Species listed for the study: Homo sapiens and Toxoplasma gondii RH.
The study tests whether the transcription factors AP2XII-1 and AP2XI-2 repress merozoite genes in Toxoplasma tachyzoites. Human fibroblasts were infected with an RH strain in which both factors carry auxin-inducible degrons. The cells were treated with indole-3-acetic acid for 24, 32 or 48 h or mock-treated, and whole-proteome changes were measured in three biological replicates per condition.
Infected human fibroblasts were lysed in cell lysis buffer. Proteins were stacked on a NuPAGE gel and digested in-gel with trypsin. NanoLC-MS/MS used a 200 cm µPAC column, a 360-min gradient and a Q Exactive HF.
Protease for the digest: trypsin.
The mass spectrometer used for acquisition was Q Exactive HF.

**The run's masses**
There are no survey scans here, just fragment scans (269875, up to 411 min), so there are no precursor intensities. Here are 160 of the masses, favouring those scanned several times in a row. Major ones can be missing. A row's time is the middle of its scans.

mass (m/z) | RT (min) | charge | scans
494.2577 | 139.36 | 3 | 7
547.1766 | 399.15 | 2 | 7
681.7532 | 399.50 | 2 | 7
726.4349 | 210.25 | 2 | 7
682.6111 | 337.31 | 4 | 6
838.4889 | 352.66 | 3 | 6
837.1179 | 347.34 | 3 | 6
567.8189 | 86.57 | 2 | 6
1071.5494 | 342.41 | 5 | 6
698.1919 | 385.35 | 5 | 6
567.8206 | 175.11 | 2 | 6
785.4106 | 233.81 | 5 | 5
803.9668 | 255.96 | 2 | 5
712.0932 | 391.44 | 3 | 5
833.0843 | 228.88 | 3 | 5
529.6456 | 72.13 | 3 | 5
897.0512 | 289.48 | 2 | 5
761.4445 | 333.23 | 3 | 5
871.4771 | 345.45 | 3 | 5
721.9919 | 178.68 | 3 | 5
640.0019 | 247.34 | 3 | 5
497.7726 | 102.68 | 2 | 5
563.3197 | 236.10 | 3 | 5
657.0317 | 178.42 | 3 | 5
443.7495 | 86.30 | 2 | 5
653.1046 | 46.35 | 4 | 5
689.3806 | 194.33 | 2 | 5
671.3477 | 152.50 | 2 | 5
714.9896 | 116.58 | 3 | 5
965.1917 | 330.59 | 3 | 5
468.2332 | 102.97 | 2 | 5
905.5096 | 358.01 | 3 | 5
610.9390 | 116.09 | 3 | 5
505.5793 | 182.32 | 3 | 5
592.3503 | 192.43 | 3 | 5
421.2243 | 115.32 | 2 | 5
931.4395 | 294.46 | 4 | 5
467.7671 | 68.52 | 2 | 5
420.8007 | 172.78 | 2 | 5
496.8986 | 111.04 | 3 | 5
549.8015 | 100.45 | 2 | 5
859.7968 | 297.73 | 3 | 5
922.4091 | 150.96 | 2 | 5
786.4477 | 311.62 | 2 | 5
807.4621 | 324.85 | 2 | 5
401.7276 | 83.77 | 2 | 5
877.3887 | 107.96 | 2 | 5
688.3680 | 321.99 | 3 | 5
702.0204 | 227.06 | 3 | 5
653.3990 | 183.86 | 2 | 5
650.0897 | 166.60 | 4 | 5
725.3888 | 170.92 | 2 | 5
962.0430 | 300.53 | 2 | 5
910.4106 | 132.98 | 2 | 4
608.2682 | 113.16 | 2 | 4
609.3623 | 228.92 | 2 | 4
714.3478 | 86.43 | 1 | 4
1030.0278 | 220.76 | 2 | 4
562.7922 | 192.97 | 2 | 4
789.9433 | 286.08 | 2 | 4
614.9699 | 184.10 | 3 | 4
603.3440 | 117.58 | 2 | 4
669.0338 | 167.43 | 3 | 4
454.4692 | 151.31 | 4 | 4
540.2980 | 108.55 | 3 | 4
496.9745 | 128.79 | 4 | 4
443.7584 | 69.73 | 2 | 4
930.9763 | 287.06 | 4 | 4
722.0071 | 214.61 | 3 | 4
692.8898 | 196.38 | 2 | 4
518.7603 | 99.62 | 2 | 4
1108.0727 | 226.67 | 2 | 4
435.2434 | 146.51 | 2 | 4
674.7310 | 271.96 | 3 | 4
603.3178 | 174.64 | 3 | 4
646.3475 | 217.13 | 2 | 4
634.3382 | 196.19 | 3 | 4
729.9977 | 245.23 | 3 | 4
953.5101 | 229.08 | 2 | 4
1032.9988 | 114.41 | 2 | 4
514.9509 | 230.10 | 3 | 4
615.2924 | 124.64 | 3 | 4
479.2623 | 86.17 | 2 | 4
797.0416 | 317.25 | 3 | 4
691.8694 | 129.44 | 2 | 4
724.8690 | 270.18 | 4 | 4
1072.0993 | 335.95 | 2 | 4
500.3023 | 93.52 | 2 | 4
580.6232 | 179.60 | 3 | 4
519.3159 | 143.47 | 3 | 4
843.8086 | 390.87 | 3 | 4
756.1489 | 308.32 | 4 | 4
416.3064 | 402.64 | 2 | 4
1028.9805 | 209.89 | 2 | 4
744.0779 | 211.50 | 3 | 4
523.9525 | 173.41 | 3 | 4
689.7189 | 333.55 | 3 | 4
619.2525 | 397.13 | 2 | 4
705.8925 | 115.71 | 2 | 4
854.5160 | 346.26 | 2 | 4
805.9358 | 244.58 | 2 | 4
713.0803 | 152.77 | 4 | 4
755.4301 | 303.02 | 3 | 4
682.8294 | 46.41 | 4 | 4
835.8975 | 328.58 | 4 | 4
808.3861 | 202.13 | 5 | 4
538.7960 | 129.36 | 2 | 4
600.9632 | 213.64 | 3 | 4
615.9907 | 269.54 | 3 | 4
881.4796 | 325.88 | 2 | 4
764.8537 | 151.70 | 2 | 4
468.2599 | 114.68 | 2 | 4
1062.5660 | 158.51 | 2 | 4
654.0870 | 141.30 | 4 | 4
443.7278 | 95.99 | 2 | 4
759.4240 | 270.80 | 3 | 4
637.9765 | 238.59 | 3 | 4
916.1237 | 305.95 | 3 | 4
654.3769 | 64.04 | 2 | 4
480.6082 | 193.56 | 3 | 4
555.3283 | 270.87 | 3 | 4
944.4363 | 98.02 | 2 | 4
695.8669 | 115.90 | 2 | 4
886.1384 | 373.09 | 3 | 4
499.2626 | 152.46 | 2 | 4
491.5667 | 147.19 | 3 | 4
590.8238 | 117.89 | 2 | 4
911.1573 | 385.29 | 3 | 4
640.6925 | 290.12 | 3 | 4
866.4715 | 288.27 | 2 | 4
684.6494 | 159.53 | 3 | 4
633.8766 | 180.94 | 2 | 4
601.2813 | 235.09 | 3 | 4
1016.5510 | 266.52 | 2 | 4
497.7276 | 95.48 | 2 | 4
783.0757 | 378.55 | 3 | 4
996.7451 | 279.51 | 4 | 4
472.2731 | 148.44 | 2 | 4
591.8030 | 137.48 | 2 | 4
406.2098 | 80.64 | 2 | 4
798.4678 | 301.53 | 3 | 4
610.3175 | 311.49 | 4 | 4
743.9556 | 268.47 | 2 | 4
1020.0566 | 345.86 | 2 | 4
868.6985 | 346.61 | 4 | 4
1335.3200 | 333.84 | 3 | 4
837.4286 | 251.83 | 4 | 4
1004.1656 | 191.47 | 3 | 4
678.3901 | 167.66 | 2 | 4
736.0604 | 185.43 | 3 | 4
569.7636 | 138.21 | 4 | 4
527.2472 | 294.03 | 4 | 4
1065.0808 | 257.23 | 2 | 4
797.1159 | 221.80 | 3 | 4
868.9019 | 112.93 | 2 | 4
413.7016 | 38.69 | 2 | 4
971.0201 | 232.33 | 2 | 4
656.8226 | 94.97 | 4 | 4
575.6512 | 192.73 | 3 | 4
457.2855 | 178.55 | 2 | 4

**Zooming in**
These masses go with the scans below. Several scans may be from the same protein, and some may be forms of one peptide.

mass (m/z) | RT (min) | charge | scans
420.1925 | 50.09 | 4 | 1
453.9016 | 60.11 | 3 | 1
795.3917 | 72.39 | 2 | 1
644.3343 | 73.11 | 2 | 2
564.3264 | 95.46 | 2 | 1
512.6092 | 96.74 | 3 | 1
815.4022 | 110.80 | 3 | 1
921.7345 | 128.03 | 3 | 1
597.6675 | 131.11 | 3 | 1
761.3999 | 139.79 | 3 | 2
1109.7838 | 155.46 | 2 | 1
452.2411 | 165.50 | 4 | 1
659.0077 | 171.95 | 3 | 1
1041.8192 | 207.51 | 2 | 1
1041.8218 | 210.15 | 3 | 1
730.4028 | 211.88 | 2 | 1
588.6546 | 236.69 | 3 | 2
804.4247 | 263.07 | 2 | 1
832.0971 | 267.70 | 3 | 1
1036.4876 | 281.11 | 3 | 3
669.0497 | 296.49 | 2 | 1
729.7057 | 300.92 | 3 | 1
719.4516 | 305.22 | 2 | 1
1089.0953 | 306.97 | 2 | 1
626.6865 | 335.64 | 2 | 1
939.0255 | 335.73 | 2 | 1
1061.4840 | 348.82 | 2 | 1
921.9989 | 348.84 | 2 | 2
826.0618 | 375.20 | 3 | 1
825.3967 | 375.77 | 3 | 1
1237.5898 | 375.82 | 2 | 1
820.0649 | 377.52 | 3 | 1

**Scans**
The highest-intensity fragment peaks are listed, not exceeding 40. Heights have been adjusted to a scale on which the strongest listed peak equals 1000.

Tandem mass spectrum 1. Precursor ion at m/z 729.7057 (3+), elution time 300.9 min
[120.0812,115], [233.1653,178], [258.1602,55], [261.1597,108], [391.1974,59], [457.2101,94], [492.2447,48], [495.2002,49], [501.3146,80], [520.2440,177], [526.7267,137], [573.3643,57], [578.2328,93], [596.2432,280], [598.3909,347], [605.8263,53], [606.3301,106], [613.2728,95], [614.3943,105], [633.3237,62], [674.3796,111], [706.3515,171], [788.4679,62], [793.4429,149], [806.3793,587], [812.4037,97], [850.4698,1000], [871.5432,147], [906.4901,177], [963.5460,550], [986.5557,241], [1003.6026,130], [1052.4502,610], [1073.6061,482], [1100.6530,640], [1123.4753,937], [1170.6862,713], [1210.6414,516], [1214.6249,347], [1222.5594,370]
Call: DAHGNTPLMDAVLGGYLEIAK via the M+2 peak
Match probability: 90%
From: Rhoptry neck protein RON9 (TGRH88_048500, A0A7J6JWH1, Toxoplasma gondii)
Fragment matches:
  391.1974 int LGGY
  457.2101 int PLMD
  495.2002 b5
  526.7267 b10 2+
  573.3643 y5
  578.2328 b6-H2O
  596.2432 b6
  793.4429 y7
  806.3793 b8
  850.4698 y8
  963.5460 y9
  1052.4502 b10
  1123.4753 b11
  1222.5594 b12

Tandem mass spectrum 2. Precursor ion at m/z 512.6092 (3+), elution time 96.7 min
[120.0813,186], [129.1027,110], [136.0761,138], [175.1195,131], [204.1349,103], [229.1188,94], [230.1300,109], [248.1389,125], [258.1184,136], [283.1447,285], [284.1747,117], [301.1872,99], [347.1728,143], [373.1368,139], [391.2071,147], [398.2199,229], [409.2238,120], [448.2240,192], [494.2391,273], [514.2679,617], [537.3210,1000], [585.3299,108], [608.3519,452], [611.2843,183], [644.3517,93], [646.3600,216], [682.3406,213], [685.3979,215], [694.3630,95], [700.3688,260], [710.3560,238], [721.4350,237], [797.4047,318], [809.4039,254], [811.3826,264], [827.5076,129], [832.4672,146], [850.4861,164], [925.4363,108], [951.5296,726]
Call: LDAADVTELAPGVHK
Match probability: 99%
From: DNA-directed RNA polymerase II RPB11A (TGRH88_054750, A0A7J6JWY0, Toxoplasma gondii)
Fragment matches:
  129.1027 y1-H2O
  229.1188 b2
  284.1747 y2
  373.1368 int DAAD
  391.2071 int PGVH
  537.3210 y5
  608.3519 y6
  721.4350 y7
  832.4672 y8-H2O
  850.4861 y8
  951.5296 y9

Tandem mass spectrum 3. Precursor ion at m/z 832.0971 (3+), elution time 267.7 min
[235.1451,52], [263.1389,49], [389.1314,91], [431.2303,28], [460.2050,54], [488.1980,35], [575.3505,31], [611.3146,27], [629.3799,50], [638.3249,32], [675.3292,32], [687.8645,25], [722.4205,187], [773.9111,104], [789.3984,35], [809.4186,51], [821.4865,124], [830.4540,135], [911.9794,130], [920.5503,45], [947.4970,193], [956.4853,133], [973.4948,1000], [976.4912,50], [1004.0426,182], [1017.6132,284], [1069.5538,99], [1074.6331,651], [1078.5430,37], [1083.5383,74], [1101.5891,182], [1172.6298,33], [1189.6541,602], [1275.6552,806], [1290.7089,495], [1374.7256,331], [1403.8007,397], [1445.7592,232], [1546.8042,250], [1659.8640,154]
Call: TGDDVLAYLTAVSSKPSC[Carbamidomethyl]PFIPR
Match probability: 99%
From: Rhoptry neck protein RON9 (TGRH88_048500, A0A7J6JWH1, Toxoplasma gondii)
Fragment matches:
  389.1314 b4
  460.2050 a5
  488.1980 b5
  629.3799 y5
  638.3249 y11 2+
  687.8645 y12 2+
  773.9111 y14 2+
  789.3984 y6
  830.4540 y15 2+
  911.9794 y16 2+
  947.4970 y17 2+
  973.4948 y8
  1004.0426 y18 2+
  1101.5891 y9
  1275.6552 y11
  1374.7256 y12
  1445.7592 y13
  1546.8042 y14

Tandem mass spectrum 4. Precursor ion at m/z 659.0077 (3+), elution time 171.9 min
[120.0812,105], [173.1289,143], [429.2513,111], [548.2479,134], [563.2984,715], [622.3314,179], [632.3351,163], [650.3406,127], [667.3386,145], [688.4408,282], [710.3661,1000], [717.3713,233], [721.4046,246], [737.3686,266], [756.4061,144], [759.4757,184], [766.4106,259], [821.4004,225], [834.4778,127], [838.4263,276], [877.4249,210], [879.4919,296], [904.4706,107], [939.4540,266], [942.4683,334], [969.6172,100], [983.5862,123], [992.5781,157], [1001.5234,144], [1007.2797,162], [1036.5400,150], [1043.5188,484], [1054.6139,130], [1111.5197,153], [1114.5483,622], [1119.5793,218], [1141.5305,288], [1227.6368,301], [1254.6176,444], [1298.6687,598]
Call: VANSIHVLSDTQFGSLMR
Match probability: 90%
From: Rhoptry neck protein RON9 (TGRH88_048500, A0A7J6JWH1, Toxoplasma gondii)
Fragment matches:
  120.0812 imm F
  563.2984 y5
  622.3314 b6
  710.3661 y6
  721.4046 b7
  737.3686 y13-NH3 2+
  821.4004 y7-NH3
  834.4778 b8
  838.4263 y7
  1036.5400 b10
  1119.5793 b11-H2O
  1141.5305 y10
  1254.6176 y11

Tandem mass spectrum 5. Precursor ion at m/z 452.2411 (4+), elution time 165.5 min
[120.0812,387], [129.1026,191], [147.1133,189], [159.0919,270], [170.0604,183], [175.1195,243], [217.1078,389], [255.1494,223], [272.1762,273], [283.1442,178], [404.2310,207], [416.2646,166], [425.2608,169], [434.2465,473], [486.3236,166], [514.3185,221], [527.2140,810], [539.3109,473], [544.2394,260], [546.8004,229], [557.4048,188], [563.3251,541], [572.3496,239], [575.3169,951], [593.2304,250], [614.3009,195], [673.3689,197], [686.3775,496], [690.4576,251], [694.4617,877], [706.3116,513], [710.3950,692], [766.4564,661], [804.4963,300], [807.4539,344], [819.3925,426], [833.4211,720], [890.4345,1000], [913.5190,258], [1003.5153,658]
Call: WLEDLGC[Carbamidomethyl]THHLLALK
Match probability: 99%
From: Methionine aminopeptidase 2 (BN1205_106770, V4Z0S4, Toxoplasma gondii)
Fragment matches:
  129.1026 y1-H2O
  147.1133 y1
  159.0919 imm W
  272.1762 a2
  416.2646 y7 2+
  544.2394 b4
  546.8004 y9 2+
  557.4048 y5
  575.3169 y10 2+
  694.4617 y6

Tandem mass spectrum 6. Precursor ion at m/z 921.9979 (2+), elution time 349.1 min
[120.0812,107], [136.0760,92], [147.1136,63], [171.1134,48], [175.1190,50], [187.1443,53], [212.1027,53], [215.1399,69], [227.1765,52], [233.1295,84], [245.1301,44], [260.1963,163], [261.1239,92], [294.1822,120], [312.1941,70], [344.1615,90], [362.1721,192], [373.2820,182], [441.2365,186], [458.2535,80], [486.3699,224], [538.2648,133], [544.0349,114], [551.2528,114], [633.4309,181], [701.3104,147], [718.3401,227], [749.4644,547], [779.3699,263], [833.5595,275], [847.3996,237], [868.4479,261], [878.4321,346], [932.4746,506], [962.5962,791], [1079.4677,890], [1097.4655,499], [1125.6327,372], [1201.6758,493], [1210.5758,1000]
Call: YPTLENYESLFLLLK
Match probability: 99%
From: Rhoptry neck protein RON9 (TGRH88_048500, A0A7J6JWH1, Toxoplasma gondii)
Fragment matches:
  120.0812 imm F
  136.0760 imm Y
  147.1136 y1
  187.1443 int TL-CO
  215.1399 int TL
  227.1765 int LL
  233.1295 a2
  260.1963 y2
  261.1239 b2
  294.1822 int PTL-H2O
  312.1941 int PTL
  344.1615 b3-H2O
  362.1721 b3
  373.2820 y3
  441.2365 int PTLE
  486.3699 y4
  633.4309 y5
  701.3104 b6-NH3
  718.3401 b6
  833.5595 y7
  962.5962 y8
  1079.4677 b9-H2O
  1097.4655 b9
  1210.5758 b10

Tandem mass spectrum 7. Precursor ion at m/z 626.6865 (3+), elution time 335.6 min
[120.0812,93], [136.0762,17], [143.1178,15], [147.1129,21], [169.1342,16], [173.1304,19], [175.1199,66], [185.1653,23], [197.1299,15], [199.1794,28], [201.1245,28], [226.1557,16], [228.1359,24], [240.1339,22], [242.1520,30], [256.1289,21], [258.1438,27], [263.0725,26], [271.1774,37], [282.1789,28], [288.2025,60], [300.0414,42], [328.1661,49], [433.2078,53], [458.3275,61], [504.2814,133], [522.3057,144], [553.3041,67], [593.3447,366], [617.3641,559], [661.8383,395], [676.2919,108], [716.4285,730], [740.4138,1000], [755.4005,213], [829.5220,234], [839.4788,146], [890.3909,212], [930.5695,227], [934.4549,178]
Call: IQTVSSSPFTLVLESLR via the M+1 peak
Match probability: 99%
From: DNA-directed RNA polymerase II RPB11A (TGRH88_054750, A0A7J6JWY0, Toxoplasma gondii)
Fragment matches:
  120.0812 imm F
  175.1199 y1
  242.1520 b2
  271.1774 y2-NH3
  288.2025 y2
  433.2078 int SPFT
  504.2814 y4
  617.3641 y5
  716.4285 y6
  829.5220 y7
  930.5695 y8

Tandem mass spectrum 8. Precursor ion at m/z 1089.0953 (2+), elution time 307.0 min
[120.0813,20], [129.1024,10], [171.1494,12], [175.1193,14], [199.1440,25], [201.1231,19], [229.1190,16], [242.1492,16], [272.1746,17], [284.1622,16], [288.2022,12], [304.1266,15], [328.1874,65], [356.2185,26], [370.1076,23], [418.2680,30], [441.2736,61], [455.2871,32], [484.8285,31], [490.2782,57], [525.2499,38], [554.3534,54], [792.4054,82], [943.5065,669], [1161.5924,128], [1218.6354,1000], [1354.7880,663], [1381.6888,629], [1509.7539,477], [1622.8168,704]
Call: VVEILLQYGAFPNIEAFPR via the M+1 peak
Match probability: 99%
From: Rhoptry neck protein RON9 (TGRH88_048500, A0A7J6JWH1, Toxoplasma gondii)
Fragment matches:
  120.0813 imm F
  171.1494 a2
  175.1193 y1
  199.1440 b2
  201.1231 int VE-CO
  229.1190 int VE
  242.1492 int LQ
  272.1746 y2
  328.1874 b3
  356.2185 int EIL
  441.2736 b4
  455.2871 int VEIL
  490.2782 y4
  554.3534 b5
  943.5065 y8
  1161.5924 y10
  1218.6354 y11
  1381.6888 y12
  1509.7539 y13
  1622.8168 y14

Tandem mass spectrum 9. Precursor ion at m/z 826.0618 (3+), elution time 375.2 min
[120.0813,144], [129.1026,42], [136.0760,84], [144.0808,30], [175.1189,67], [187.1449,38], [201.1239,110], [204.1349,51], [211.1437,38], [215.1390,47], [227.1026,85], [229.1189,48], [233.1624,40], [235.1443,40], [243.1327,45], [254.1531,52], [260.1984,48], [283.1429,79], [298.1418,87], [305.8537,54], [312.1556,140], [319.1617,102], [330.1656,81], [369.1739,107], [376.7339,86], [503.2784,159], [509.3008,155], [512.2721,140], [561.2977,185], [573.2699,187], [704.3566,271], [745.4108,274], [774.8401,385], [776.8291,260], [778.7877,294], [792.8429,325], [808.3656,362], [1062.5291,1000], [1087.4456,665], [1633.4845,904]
Call: LSEIGGFIQEAIESYEM[Oxidation]EIDGK via the M+2 peak
Match probability: 85%
From: Methionine aminopeptidase 2 (BN1205_106770, V4Z0S4, Toxoplasma gondii)
Fragment matches:
  120.0813 imm F
  129.1026 y1-H2O
  136.0760 imm Y
  201.1239 b2
  204.1349 y2
  312.1556 b3-H2O
  319.1617 y3
  330.1656 b3
  561.2977 y5
  704.3566 b7

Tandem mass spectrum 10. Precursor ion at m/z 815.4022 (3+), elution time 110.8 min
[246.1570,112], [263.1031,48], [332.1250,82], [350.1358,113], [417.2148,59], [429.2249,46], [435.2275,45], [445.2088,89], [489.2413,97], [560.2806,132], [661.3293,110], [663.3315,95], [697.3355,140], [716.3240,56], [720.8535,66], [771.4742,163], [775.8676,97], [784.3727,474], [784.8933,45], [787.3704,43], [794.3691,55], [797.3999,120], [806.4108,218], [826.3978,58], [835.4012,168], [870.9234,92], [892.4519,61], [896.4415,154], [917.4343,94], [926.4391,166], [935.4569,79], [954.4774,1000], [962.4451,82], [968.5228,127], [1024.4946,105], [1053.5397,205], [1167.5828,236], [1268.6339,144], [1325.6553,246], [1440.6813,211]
Call: FDSLIQATQDGTNVGISHAGADAR
Match probability: 99%
From: Methionine aminopeptidase 2 (BN1205_106770, V4Z0S4, Toxoplasma gondii)
Fragment matches:
  246.1570 y2
  263.1031 b2
  332.1250 b3-H2O
  350.1358 b3
  445.2088 b4-H2O
  489.2413 y5
  560.2806 y6
  663.3315 y14 2+
  697.3355 y7
  720.8535 y15 2+
  775.8676 y16-H2O 2+
  784.3727 y8
  826.3978 y17-H2O 2+
  835.4012 y17 2+
  870.9234 y18 2+
  926.4391 y19-NH3 2+
  954.4774 y10
  1053.5397 y11
  1167.5828 y12
  1268.6339 y13
  1325.6553 y14
  1440.6813 y15

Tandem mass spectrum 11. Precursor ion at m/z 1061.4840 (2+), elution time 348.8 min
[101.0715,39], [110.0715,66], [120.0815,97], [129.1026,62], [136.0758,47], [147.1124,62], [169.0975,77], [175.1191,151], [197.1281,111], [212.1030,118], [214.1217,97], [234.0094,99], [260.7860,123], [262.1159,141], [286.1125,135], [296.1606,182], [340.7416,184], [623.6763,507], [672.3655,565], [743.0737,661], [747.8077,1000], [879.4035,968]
Call: no reliable match

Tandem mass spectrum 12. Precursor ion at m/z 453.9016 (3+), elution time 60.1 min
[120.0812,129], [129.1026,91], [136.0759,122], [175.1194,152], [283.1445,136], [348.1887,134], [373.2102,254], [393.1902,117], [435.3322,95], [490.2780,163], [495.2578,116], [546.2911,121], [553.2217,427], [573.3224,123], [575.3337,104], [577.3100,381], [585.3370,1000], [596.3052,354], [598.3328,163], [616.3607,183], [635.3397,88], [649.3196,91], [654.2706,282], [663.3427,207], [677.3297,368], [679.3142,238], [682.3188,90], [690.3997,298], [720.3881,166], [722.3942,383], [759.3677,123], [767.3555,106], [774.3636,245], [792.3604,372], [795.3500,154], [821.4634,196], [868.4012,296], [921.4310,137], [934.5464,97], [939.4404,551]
Call: LLGHATLTC[Carbamidomethyl]MSR
Match probability: 99%
From: Rhoptry neck protein RON9 (TGRH88_048500, A0A7J6JWH1, Toxoplasma gondii)
Fragment matches:
  175.1194 y1
  393.1902 y3
  553.2217 y4
  575.3337 b6-H2O
  654.2706 y5
  767.3555 y6
  868.4012 y7
  921.4310 y8-H2O
  939.4404 y8

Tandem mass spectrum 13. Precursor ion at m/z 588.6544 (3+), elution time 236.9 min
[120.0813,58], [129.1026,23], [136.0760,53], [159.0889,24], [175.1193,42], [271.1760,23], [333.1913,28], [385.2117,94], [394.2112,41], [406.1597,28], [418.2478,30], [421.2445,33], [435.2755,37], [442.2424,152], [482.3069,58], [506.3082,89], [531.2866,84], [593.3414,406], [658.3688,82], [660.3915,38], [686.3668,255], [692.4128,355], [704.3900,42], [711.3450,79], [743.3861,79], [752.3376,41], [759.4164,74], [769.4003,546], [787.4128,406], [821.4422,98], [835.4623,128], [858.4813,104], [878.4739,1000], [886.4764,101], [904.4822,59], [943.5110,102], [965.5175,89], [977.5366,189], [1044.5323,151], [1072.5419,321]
Call: RIDGPFTVGEVSAFLR
Match probability: 99%
From: Rhoptry neck protein RON9 (TGRH88_048500, A0A7J6JWH1, Toxoplasma gondii)
Fragment matches:
  120.0813 imm F
  175.1193 y1
  271.1760 y2-NH3
  385.2117 b3
  394.2112 b7 2+
  418.2478 y3-NH3
  435.2755 y3
  442.2424 b4
  506.3082 y4
  531.2866 y10-NH3 2+
  593.3414 y5
  658.3688 a6
  686.3668 b6
  692.4128 y6
  759.4164 a7
  769.4003 b7-H2O
  787.4128 b7
  821.4422 y7
  858.4813 a8
  878.4739 y8
  886.4764 b8
  943.5110 b9
  977.5366 y9
  1072.5419 b10

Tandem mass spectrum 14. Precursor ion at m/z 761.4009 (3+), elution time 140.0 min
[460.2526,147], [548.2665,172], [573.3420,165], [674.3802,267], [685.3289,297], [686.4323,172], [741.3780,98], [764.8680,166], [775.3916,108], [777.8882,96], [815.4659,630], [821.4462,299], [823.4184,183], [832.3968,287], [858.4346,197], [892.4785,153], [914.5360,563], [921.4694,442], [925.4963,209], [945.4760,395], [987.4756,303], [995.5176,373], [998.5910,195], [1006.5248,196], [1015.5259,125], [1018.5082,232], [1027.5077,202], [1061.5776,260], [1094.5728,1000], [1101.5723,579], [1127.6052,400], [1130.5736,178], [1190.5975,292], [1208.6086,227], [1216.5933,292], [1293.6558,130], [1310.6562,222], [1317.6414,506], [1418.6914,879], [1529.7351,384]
Call: AAVGAAPVVQTTDGVLFHSGDAAK
Match probability: 90%
From: DNA-directed RNA polymerase II RPB11A (TGRH88_054750, A0A7J6JWY0, Toxoplasma gondii)
Fragment matches:
  548.2665 y6
  685.3289 y7
  764.8680 y15-H2O 2+
  823.4184 y16 2+
  832.3968 y8
  921.4694 y18 2+
  945.4760 y9
  1027.5077 y10-NH3
  1101.5723 y11
  1216.5933 y12
  1317.6414 y13
  1418.6914 y14
  1529.7351 y15-NH3

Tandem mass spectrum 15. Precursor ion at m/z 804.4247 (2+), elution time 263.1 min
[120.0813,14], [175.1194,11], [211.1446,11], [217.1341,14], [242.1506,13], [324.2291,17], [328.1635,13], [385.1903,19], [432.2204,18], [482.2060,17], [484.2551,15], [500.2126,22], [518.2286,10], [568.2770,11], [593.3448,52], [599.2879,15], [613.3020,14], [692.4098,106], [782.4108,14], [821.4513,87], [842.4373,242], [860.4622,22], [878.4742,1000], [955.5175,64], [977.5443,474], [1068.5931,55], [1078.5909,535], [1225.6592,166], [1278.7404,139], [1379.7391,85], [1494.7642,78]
Compared with scan 13, the neutral mass is about 156.11 Da lighter. The peaks in common include scan 13's y1, y5, y6, y7, y8 and y9.
Call: IDGPFTVGEVSAFLR
Match probability: 99%
From: Rhoptry neck protein RON9 (TGRH88_048500, A0A7J6JWH1, Toxoplasma gondii)
Fragment matches:
  120.0813 imm F
  175.1194 y1
  593.3448 y5
  613.3020 b6-H2O
  692.4098 y6
  821.4513 y7
  860.4622 y8-H2O
  878.4742 y8
  977.5443 y9
  1078.5909 y10
  1225.6592 y11
  1379.7391 y13
  1494.7642 y14

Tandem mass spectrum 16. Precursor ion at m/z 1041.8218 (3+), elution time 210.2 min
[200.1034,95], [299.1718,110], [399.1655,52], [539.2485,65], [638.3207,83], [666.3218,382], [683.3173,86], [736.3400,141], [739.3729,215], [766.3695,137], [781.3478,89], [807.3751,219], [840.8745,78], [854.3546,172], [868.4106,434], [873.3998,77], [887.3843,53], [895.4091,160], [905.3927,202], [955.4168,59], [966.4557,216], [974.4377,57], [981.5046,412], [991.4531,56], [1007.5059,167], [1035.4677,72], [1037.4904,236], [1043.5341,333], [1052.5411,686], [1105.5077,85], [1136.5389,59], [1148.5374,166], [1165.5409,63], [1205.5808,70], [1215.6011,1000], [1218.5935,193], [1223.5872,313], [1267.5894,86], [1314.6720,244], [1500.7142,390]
Call: APGGQTSHAPSNIM[Oxidation]EEGEVYAIETFASTGR
Match probability: 99%
From: Methionine aminopeptidase 2 (BN1205_106770, V4Z0S4, Toxoplasma gondii)
Fragment matches:
  638.3207 y6
  683.3173 b14 2+
  736.3400 b8
  739.3729 y7
  807.3751 b9
  840.8745 b17 2+
  868.4106 y8
  905.3927 b18 2+
  974.4377 b11-NH3
  981.5046 y9
  991.4531 b11
  1052.5411 y10
  1105.5077 b12
  1215.6011 y11
  1218.5935 b13
  1314.6720 y12

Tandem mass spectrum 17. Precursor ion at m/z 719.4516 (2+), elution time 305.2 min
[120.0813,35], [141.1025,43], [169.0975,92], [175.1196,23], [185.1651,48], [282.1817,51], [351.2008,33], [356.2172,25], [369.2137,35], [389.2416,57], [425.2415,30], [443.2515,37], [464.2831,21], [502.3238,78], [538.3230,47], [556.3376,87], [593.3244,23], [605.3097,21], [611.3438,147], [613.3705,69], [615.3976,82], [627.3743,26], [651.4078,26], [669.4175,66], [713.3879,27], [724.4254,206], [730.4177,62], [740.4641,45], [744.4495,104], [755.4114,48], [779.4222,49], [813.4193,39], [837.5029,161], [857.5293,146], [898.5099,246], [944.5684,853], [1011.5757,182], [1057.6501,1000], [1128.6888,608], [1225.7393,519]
Call: IVPALSLELLLEK
Match probability: 99%
From: Rhoptry neck protein RON9 (TGRH88_048500, A0A7J6JWH1, Toxoplasma gondii)
Fragment matches:
  141.1025 int PA-CO
  169.0975 int PA
  185.1651 a2
  282.1817 int PAL
  356.2172 int LEL
  369.2137 int PALS
  389.2416 y3
  443.2515 int LSLE
  502.3238 y4
  556.3376 y10-NH3 2+
  611.3438 int PALSLE
  613.3705 y11 2+
  615.3976 y5
  744.4495 y6
  857.5293 y7
  944.5684 y8
  1057.6501 y9
  1128.6888 y10
  1225.7393 y11

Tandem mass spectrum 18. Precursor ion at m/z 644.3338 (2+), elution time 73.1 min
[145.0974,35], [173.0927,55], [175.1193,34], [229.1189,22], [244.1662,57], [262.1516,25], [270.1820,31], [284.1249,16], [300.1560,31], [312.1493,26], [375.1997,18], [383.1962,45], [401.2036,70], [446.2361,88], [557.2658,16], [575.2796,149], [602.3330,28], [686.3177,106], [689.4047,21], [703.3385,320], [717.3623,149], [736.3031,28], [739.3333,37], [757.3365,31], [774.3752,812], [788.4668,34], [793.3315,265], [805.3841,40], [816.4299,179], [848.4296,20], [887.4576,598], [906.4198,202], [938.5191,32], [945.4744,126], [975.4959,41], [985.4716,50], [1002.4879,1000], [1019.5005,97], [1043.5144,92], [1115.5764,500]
Call: TALDLAQEAAER
Match probability: 99%
From: Rhoptry neck protein RON9 (TGRH88_048500, A0A7J6JWH1, Toxoplasma gondii)
Fragment matches:
  145.0974 a2
  173.0927 b2
  175.1193 y1
  229.1189 int LD
  300.1560 int ALD
  375.1997 y3
  383.1962 b4-H2O
  401.2036 b4
  446.2361 y4
  557.2658 y5-H2O
  575.2796 y5
  686.3177 y6-NH3
  703.3385 y6
  774.3752 y7
  887.4576 y8
  1002.4879 y9
  1115.5764 y10

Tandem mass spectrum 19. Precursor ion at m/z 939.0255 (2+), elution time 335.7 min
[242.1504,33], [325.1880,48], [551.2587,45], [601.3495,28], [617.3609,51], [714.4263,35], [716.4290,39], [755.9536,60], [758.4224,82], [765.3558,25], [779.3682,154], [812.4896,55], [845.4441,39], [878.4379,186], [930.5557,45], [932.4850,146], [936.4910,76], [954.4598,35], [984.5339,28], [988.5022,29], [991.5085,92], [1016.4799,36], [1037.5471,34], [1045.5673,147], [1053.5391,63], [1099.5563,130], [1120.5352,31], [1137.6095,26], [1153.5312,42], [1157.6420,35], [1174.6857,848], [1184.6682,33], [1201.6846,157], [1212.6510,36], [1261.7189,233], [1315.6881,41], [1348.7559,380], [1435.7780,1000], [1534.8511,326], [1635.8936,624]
Call: IQTVSSSPFTLVLESLR
Match probability: 99%
From: DNA-directed RNA polymerase II RPB11A (TGRH88_054750, A0A7J6JWY0, Toxoplasma gondii)
Fragment matches:
  242.1504 b2
  325.1880 b3-H2O
  617.3609 y5
  716.4290 y6
  812.4896 y7-NH3
  930.5557 y8
  1174.6857 y10
  1261.7189 y11
  1348.7559 y12
  1435.7780 y13
  1534.8511 y14
  1635.8936 y15

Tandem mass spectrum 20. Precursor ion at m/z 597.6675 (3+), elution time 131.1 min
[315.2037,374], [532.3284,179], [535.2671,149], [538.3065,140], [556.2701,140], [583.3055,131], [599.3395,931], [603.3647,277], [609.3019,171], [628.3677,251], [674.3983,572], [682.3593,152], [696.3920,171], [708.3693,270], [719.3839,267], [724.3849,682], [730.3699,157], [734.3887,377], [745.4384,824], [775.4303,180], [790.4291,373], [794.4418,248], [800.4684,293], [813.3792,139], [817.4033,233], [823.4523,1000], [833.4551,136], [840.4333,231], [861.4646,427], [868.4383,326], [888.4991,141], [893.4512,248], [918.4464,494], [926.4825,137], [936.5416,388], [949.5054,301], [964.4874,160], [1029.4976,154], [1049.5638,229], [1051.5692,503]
Call: APIHLAAAPSSFDVVPAK
Match probability: 90%
From: Rhoptry neck protein RON9 (TGRH88_048500, A0A7J6JWH1, Toxoplasma gondii)
Fragment matches:
  315.2037 y3
  532.3284 b5
  603.3647 b6
  628.3677 y6
  674.3983 b7
  745.4384 b8
  775.4303 y7
  949.5054 y9

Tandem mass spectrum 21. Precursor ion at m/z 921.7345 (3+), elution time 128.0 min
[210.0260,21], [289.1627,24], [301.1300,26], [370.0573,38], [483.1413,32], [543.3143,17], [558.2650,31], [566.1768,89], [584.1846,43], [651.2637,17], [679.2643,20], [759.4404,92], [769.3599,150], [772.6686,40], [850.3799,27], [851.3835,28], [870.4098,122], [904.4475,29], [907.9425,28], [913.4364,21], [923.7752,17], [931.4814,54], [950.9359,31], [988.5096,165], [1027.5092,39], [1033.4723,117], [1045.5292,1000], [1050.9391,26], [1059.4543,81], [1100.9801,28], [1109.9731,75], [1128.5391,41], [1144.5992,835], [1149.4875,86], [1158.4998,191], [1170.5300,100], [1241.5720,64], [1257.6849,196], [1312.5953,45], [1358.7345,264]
Call: GWGFPTGC[Carbamidomethyl]SLNNC[Carbamidomethyl]AAHYTPNPGDNR
Match probability: 99%
From: Methionine aminopeptidase 2 (BN1205_106770, V4Z0S4, Toxoplasma gondii)
Fragment matches:
  289.1627 y2
  301.1300 b3
  558.2650 y5
  769.3599 y7
  870.4098 y8
  1033.4723 y9
  1050.9391 y19-NH3 2+
  1059.4543 y19 2+
  1109.9731 y20 2+
  1149.4875 y21-H2O 2+
  1158.4998 y21 2+
  1170.5300 y10
  1241.5720 y11
  1312.5953 y12

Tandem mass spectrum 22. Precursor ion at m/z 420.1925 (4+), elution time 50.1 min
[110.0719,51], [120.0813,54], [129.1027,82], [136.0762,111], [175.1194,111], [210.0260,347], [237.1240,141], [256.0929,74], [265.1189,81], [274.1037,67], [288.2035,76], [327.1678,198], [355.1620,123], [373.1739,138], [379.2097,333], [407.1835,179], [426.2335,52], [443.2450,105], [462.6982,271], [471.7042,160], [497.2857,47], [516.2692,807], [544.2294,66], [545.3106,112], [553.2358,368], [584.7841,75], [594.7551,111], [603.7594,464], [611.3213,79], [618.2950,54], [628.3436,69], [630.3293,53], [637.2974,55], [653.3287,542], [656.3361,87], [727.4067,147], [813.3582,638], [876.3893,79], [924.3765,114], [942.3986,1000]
Call: VGDTVTYEC[Carbamidomethyl]HHGFR
Match probability: 99%
From: Rhoptry neck protein RON9 (TGRH88_048500, A0A7J6JWH1, Toxoplasma gondii)
Fragment matches:
  110.0719 imm H
  120.0813 imm F
  129.1027 a2
  136.0762 imm Y
  175.1194 y1
  237.1240 int TY-CO
  256.0929 int GDT-H2O
  265.1189 int TY
  274.1037 int GDT
  327.1678 y5 2+
  355.1620 b4-H2O
  373.1739 b4
  379.2097 y3
  407.1835 y6 2+
  462.6982 y7-H2O 2+
  471.7042 y7 2+
  516.2692 y4
  544.2294 y8-H2O 2+
  553.2358 y8 2+
  594.7551 y9-H2O 2+
  603.7594 y9 2+
  653.3287 y5
  813.3582 y6
  942.3986 y7

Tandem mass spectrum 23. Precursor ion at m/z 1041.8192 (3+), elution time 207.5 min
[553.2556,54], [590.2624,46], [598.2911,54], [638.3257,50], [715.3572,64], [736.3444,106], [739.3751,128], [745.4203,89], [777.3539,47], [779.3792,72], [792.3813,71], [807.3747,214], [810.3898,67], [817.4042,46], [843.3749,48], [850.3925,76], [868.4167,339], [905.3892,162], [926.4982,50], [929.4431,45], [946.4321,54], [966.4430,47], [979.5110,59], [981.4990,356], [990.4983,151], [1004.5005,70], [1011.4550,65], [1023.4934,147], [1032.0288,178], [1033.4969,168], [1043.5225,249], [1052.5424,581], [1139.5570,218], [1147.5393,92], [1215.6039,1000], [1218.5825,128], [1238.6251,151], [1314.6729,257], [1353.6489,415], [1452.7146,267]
Same precursor as scan 16, but 3 min earlier. Recurring here: that scan's b18 2+, y6, y7, y8, y9, y10, y11 and y12.
Call: APGGQTSHAPSNIM[Oxidation]EEGEVYAIETFASTGR
Match probability: 90%
From: Methionine aminopeptidase 2 (BN1205_106770, V4Z0S4, Toxoplasma gondii)
Fragment matches:
  553.2556 b12 2+
  638.3257 y6
  736.3444 b8
  739.3751 y7
  779.3792 a9
  807.3747 b9
  868.4167 y8
  905.3892 b18 2+
  981.4990 y9
  1052.5424 y10
  1215.6039 y11
  1218.5825 b13
  1314.6729 y12

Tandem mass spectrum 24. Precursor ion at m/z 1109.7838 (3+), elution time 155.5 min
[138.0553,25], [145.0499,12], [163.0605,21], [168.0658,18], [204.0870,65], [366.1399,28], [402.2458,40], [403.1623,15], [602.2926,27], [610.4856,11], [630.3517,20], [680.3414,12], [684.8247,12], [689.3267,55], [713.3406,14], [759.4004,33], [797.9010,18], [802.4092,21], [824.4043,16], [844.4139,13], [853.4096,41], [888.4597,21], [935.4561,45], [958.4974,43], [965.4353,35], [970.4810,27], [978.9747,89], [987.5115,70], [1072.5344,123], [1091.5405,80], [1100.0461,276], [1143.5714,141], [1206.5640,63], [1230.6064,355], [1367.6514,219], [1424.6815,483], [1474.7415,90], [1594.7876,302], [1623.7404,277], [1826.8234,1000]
Call: unassigned
Seems to contain ions of: FLSFQGLGHSANAQELDQVR, 2+, precursor 1109.06. Ions: y3 402.2458, b6 680.3414, y6 759.4004, y8 958.4974, b9 987.5115, y9 1072.5344, y10 1143.5714, y11 1230.6064, y13 1424.6815, y15 1594.7876

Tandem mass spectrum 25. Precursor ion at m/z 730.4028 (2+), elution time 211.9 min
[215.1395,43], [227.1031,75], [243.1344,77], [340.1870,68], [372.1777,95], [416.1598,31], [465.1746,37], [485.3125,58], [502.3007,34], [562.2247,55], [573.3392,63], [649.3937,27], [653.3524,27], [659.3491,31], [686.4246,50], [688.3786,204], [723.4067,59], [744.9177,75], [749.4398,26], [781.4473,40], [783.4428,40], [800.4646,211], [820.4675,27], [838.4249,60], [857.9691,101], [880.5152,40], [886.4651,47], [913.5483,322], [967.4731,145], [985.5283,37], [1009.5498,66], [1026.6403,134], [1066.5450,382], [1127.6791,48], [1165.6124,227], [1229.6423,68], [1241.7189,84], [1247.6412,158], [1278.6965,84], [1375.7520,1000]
Call: SMNTLLNLAGNAIK
Match probability: 99%
From: Rhoptry neck protein RON9 (TGRH88_048500, A0A7J6JWH1, Toxoplasma gondii)
Fragment matches:
  416.1598 b4-H2O
  502.3007 y5
  573.3392 y6
  686.4246 y7
  783.4428 y8-NH3
  800.4646 y8
  913.5483 y9
  1026.6403 y10
  1127.6791 y11
  1241.7189 y12
Probably co-isolated: IEEVPELPLVVEDKVEGYK, 3+, precursor 729.06. Ions: b2 243.1344, b3 372.1777, y6 723.4067, y8 967.4731, y9 1066.5450, y10 1165.6124, y11 1278.6965, y12 1375.7520

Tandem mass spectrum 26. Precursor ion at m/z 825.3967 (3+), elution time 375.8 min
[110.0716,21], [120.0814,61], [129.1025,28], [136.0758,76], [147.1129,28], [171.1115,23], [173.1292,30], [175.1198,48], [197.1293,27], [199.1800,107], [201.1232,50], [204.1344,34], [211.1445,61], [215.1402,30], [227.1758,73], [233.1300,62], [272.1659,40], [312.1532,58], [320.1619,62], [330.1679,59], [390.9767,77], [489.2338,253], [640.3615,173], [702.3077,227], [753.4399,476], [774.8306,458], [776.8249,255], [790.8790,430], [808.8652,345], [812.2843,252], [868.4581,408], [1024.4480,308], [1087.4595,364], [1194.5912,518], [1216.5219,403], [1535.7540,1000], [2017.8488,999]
Call: LSEIGGFIQEAIESYEM[Oxidation]EIDGK
Match probability: 90%
From: Methionine aminopeptidase 2 (BN1205_106770, V4Z0S4, Toxoplasma gondii)
Fragment matches:
  120.0814 imm F
  129.1025 y1-H2O
  136.0758 imm Y
  147.1129 y1
  173.1292 a2
  201.1232 b2
  204.1344 y2
  312.1532 b3-H2O
  330.1679 b3
  1087.4595 y9

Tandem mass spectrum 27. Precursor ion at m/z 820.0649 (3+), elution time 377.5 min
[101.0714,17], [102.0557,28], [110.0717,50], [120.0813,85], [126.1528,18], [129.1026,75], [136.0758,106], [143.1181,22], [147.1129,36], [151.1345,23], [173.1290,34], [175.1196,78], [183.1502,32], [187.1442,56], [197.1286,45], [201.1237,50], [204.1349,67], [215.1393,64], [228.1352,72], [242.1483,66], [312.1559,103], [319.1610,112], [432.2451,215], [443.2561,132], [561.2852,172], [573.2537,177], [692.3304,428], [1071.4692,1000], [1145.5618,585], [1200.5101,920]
Relative to scan 26, the neutral mass is about 16.00 Da lighter. Recurring here: scan 26's b2, y1 and y2. Moved by the same mass: scan 26's y9 to 1071.4692.
Call: LSEIGGFIQEAIESYEMEIDGK
Match probability: 99%
From: Methionine aminopeptidase 2 (BN1205_106770, V4Z0S4, Toxoplasma gondii)
Fragment matches:
  101.0714 imm Q
  102.0557 imm E
  120.0813 imm F
  129.1026 y1-H2O
  136.0758 imm Y
  147.1129 y1
  173.1290 a2
  201.1237 b2
  204.1349 y2
  228.1352 int IGG
  242.1483 int IQ
  312.1559 b3-H2O
  319.1610 y3
  432.2451 y4
  443.2561 b4
  561.2852 y5
  692.3304 y6
  1071.4692 y9
  1200.5101 y10

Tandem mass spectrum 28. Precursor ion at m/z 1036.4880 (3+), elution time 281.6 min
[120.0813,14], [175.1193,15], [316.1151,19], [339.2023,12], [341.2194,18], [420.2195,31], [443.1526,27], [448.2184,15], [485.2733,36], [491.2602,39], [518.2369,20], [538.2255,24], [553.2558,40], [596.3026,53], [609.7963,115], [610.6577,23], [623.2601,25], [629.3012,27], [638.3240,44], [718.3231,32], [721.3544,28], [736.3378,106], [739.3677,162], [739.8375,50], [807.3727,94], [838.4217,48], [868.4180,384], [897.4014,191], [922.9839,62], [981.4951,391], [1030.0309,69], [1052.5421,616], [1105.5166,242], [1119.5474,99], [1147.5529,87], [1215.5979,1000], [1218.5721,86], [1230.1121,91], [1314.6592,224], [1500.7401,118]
Compared with scan 23, the neutral mass is about 15.99 Da lighter. The peaks in common include that scan's b13, y6, y7, y8, y9, y10, y11 and y12. Shifted by that mass, divided by the ion's charge: scan 23's b18 2+ to 897.4014.
Call: APGGQTSHAPSNIMEEGEVYAIETFASTGR
Match probability: 99%
From: Methionine aminopeptidase 2 (BN1205_106770, V4Z0S4, Toxoplasma gondii)
Fragment matches:
  120.0813 imm F
  175.1193 y1
  316.1151 int EEG
  420.2195 y4
  491.2602 y5
  553.2558 b12 2+
  609.7963 b13 2+
  638.3240 y6
  718.3231 b8-H2O
  721.3544 y7-H2O
  736.3378 b8
  739.3677 y7
  739.8375 b15 2+
  807.3727 b9
  868.4180 y8
  897.4014 b18 2+
  981.4951 y9
  1052.5421 y10
  1105.5166 b12
  1215.5979 y11
  1218.5721 b13
  1314.6592 y12
  1500.7401 y14

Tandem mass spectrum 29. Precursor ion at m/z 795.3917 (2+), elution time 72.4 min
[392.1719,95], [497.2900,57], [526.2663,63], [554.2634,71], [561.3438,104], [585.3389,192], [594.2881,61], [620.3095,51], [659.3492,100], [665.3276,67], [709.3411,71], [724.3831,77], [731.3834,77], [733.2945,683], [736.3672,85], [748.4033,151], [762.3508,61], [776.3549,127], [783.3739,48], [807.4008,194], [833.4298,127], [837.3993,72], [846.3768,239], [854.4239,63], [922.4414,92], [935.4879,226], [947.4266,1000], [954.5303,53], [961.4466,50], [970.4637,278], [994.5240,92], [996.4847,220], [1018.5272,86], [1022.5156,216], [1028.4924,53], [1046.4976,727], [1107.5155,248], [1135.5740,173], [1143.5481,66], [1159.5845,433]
Call: GNTPLHYAAAFNADK
Match probability: 99%
From: Rhoptry neck protein RON9 (TGRH88_048500, A0A7J6JWH1, Toxoplasma gondii)
Fragment matches:
  554.2634 y10 2+
  594.2881 y5
  620.3095 b6
  665.3276 y6
  736.3672 y7
  783.3739 b7
  807.4008 y8
  837.3993 b8-NH3
  854.4239 b8
  970.4637 y9
  996.4847 b10
  1107.5155 y10
  1143.5481 b11

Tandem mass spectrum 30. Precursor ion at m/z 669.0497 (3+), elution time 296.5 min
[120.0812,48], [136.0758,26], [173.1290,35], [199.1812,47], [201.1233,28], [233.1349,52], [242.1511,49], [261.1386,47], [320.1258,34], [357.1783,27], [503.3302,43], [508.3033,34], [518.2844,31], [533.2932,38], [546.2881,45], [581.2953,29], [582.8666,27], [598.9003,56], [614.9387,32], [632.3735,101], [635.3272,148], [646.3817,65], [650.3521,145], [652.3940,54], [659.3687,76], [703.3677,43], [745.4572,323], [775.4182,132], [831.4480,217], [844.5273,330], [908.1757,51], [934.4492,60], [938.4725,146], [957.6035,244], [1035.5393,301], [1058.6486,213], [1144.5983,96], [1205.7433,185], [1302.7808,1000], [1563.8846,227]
Against scan 19, this peptide measures about 128.09 Da heavier. Shared peaks include that scan's b2. Moved by the same mass: that scan's y5 to 745.4572 (y6 here), y6 to 844.5273 (y7 here), y8 to 1058.6486 (y9 here), y10 to 1302.7808 (y11 here), y13 to 1563.8846 (y14 here).
Call: IQTVSSSPFTLVLESLRK
Match probability: 99%
From: DNA-directed RNA polymerase II RPB11A (TGRH88_054750, A0A7J6JWY0, Toxoplasma gondii)
Fragment matches:
  120.0812 imm F
  173.1290 int TV-CO
  201.1233 int TV
  242.1511 b2
  503.3302 y4
  632.3735 y5
  703.3677 b7
  745.4572 y6
  844.5273 y7
  957.6035 y8
  1058.6486 y9
  1144.5983 b11-NH3
  1205.7433 y10
  1302.7808 y11
  1563.8846 y14
Probably co-isolated: LIFGDLPLTPYELGEVTK, 3+, precursor 669.04. Ions: y5 533.2932, y6 646.3817, y7 775.4182, y9 1035.5393

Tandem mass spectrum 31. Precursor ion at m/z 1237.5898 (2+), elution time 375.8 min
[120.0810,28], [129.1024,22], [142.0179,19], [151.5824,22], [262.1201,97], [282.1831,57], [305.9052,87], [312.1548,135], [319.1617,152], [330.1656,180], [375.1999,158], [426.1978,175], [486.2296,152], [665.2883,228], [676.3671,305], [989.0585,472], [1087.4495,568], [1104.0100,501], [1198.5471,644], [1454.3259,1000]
Call: LSEIGGFIQEAIESYEM[Oxidation]EIDGK
Match probability: 60%
From: Methionine aminopeptidase 2 (BN1205_106770, V4Z0S4, Toxoplasma gondii), if the peptide is right
Fragment matches:
  120.0810 imm F
  129.1024 y1-H2O
  262.1201 int GGF
  312.1548 b3-H2O
  319.1617 y3
  330.1656 b3
  375.1999 int IGGF
  665.2883 y11 2+
  1087.4495 y9

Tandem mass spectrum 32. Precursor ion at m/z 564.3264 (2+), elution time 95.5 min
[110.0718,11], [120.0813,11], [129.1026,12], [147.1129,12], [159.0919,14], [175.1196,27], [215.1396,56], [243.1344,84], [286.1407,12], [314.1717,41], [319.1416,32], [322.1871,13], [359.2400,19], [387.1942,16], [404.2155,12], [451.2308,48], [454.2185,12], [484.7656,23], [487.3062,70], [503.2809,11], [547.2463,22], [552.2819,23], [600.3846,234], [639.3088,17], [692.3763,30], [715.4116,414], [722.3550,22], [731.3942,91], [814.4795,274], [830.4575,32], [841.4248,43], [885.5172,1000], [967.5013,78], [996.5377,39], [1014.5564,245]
Call: LEAVDIQAIR
Match probability: 99%
From: Methionine aminopeptidase 2 (BN1205_106770, V4Z0S4, Toxoplasma gondii)
Fragment matches:
  175.1196 y1
  215.1396 a2
  243.1344 b2
  286.1407 int AVD
  314.1717 b3
  359.2400 y3
  600.3846 y5
  715.4116 y6
  814.4795 y7
  885.5172 y8
  1014.5564 y9

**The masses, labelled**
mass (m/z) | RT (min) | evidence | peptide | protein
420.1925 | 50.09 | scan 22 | VGDTVTYEC[Carbamidomethyl]HHGFR | Rhoptry neck protein RON9 (A0A7J6JWH1)
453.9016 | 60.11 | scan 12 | LLGHATLTC[Carbamidomethyl]MSR | Rhoptry neck protein RON9 (A0A7J6JWH1)
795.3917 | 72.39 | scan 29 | GNTPLHYAAAFNADK | Rhoptry neck protein RON9 (A0A7J6JWH1)
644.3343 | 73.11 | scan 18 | TALDLAQEAAER | Rhoptry neck protein RON9 (A0A7J6JWH1)
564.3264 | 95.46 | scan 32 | LEAVDIQAIR | Methionine aminopeptidase 2 (V4Z0S4)
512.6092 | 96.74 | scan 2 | LDAADVTELAPGVHK | DNA-directed RNA polymerase II RPB11A (A0A7J6JWY0)
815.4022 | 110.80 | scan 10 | FDSLIQATQDGTNVGISHAGADAR | Methionine aminopeptidase 2 (V4Z0S4)
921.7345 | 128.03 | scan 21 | GWGFPTGC[Carbamidomethyl]SLNNC[Carbamidomethyl]AAHYTPNPGDNR | Methionine aminopeptidase 2 (V4Z0S4)
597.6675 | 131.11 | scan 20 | APIHLAAAPSSFDVVPAK | Rhoptry neck protein RON9 (A0A7J6JWH1)
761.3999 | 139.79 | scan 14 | AAVGAAPVVQTTDGVLFHSGDAAK | DNA-directed RNA polymerase II RPB11A (A0A7J6JWY0)
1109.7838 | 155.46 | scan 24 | unlabelled | -
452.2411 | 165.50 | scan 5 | WLEDLGC[Carbamidomethyl]THHLLALK | Methionine aminopeptidase 2 (V4Z0S4)
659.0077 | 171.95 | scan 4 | VANSIHVLSDTQFGSLMR | Rhoptry neck protein RON9 (A0A7J6JWH1)
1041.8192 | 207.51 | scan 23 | APGGQTSHAPSNIM[Oxidation]EEGEVYAIETFASTGR | Methionine aminopeptidase 2 (V4Z0S4)
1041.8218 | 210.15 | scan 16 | APGGQTSHAPSNIM[Oxidation]EEGEVYAIETFASTGR | Methionine aminopeptidase 2 (V4Z0S4)
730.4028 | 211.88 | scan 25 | SMNTLLNLAGNAIK | Rhoptry neck protein RON9 (A0A7J6JWH1)
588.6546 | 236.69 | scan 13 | RIDGPFTVGEVSAFLR | Rhoptry neck protein RON9 (A0A7J6JWH1)
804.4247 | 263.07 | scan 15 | IDGPFTVGEVSAFLR | Rhoptry neck protein RON9 (A0A7J6JWH1)
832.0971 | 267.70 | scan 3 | TGDDVLAYLTAVSSKPSC[Carbamidomethyl]PFIPR | Rhoptry neck protein RON9 (A0A7J6JWH1)
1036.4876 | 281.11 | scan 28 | APGGQTSHAPSNIMEEGEVYAIETFASTGR | Methionine aminopeptidase 2 (V4Z0S4)
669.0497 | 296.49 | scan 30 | IQTVSSSPFTLVLESLRK | DNA-directed RNA polymerase II RPB11A (A0A7J6JWY0)
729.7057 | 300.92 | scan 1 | DAHGNTPLMDAVLGGYLEIAK via the M+2 peak | Rhoptry neck protein RON9 (A0A7J6JWH1)
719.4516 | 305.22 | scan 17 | IVPALSLELLLEK | Rhoptry neck protein RON9 (A0A7J6JWH1)
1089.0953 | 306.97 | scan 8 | VVEILLQYGAFPNIEAFPR via the M+1 peak | Rhoptry neck protein RON9 (A0A7J6JWH1)
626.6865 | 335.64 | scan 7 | IQTVSSSPFTLVLESLR via the M+1 peak | DNA-directed RNA polymerase II RPB11A (A0A7J6JWY0)
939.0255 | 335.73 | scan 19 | IQTVSSSPFTLVLESLR | DNA-directed RNA polymerase II RPB11A (A0A7J6JWY0)
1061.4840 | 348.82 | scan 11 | unlabelled | -
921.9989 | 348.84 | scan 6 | YPTLENYESLFLLLK | Rhoptry neck protein RON9 (A0A7J6JWH1)
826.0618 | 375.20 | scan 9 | LSEIGGFIQEAIESYEM[Oxidation]EIDGK via the M+2 peak | Methionine aminopeptidase 2 (V4Z0S4)
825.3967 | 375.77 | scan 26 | LSEIGGFIQEAIESYEM[Oxidation]EIDGK | Methionine aminopeptidase 2 (V4Z0S4)
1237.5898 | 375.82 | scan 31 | LSEIGGFIQEAIESYEM[Oxidation]EIDGK (uncertain) | Methionine aminopeptidase 2 (V4Z0S4), if the peptide is right
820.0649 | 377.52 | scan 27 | LSEIGGFIQEAIESYEMEIDGK | Methionine aminopeptidase 2 (V4Z0S4)

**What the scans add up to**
- Scans 1, 3, 4, 6, 8, 12, 13, 15, 17, 18, 20, 22, 25 and 29: 14 peptides of Rhoptry neck protein RON9 (TGRH88_048500, A0A7J6JWH1, Toxoplasma gondii). These scans cover residues 1003-1018, 1062-1080, 1099-1113, 1194-1222, 1232-1262, 1270-1290 and 1309-1387 of its 1434 residues.
- Scans 2, 7, 14, 19 and 30: 4 peptides of DNA-directed RNA polymerase II RPB11A (TGRH88_054750, A0A7J6JWY0, Toxoplasma gondii). These scans cover residues 11-25, 82-99 and 113-136 of its 178 residues.
- Scans 5, 9, 10, 16, 21, 23, 26, 27, 28 and 32: 6 peptides of Methionine aminopeptidase 2 (BN1205_106770, V4Z0S4, Toxoplasma gondii). These scans cover residues 156-165, 211-235, 268-313, 344-373 and 421-435 of its 480 residues. Scan 31 may belong here too.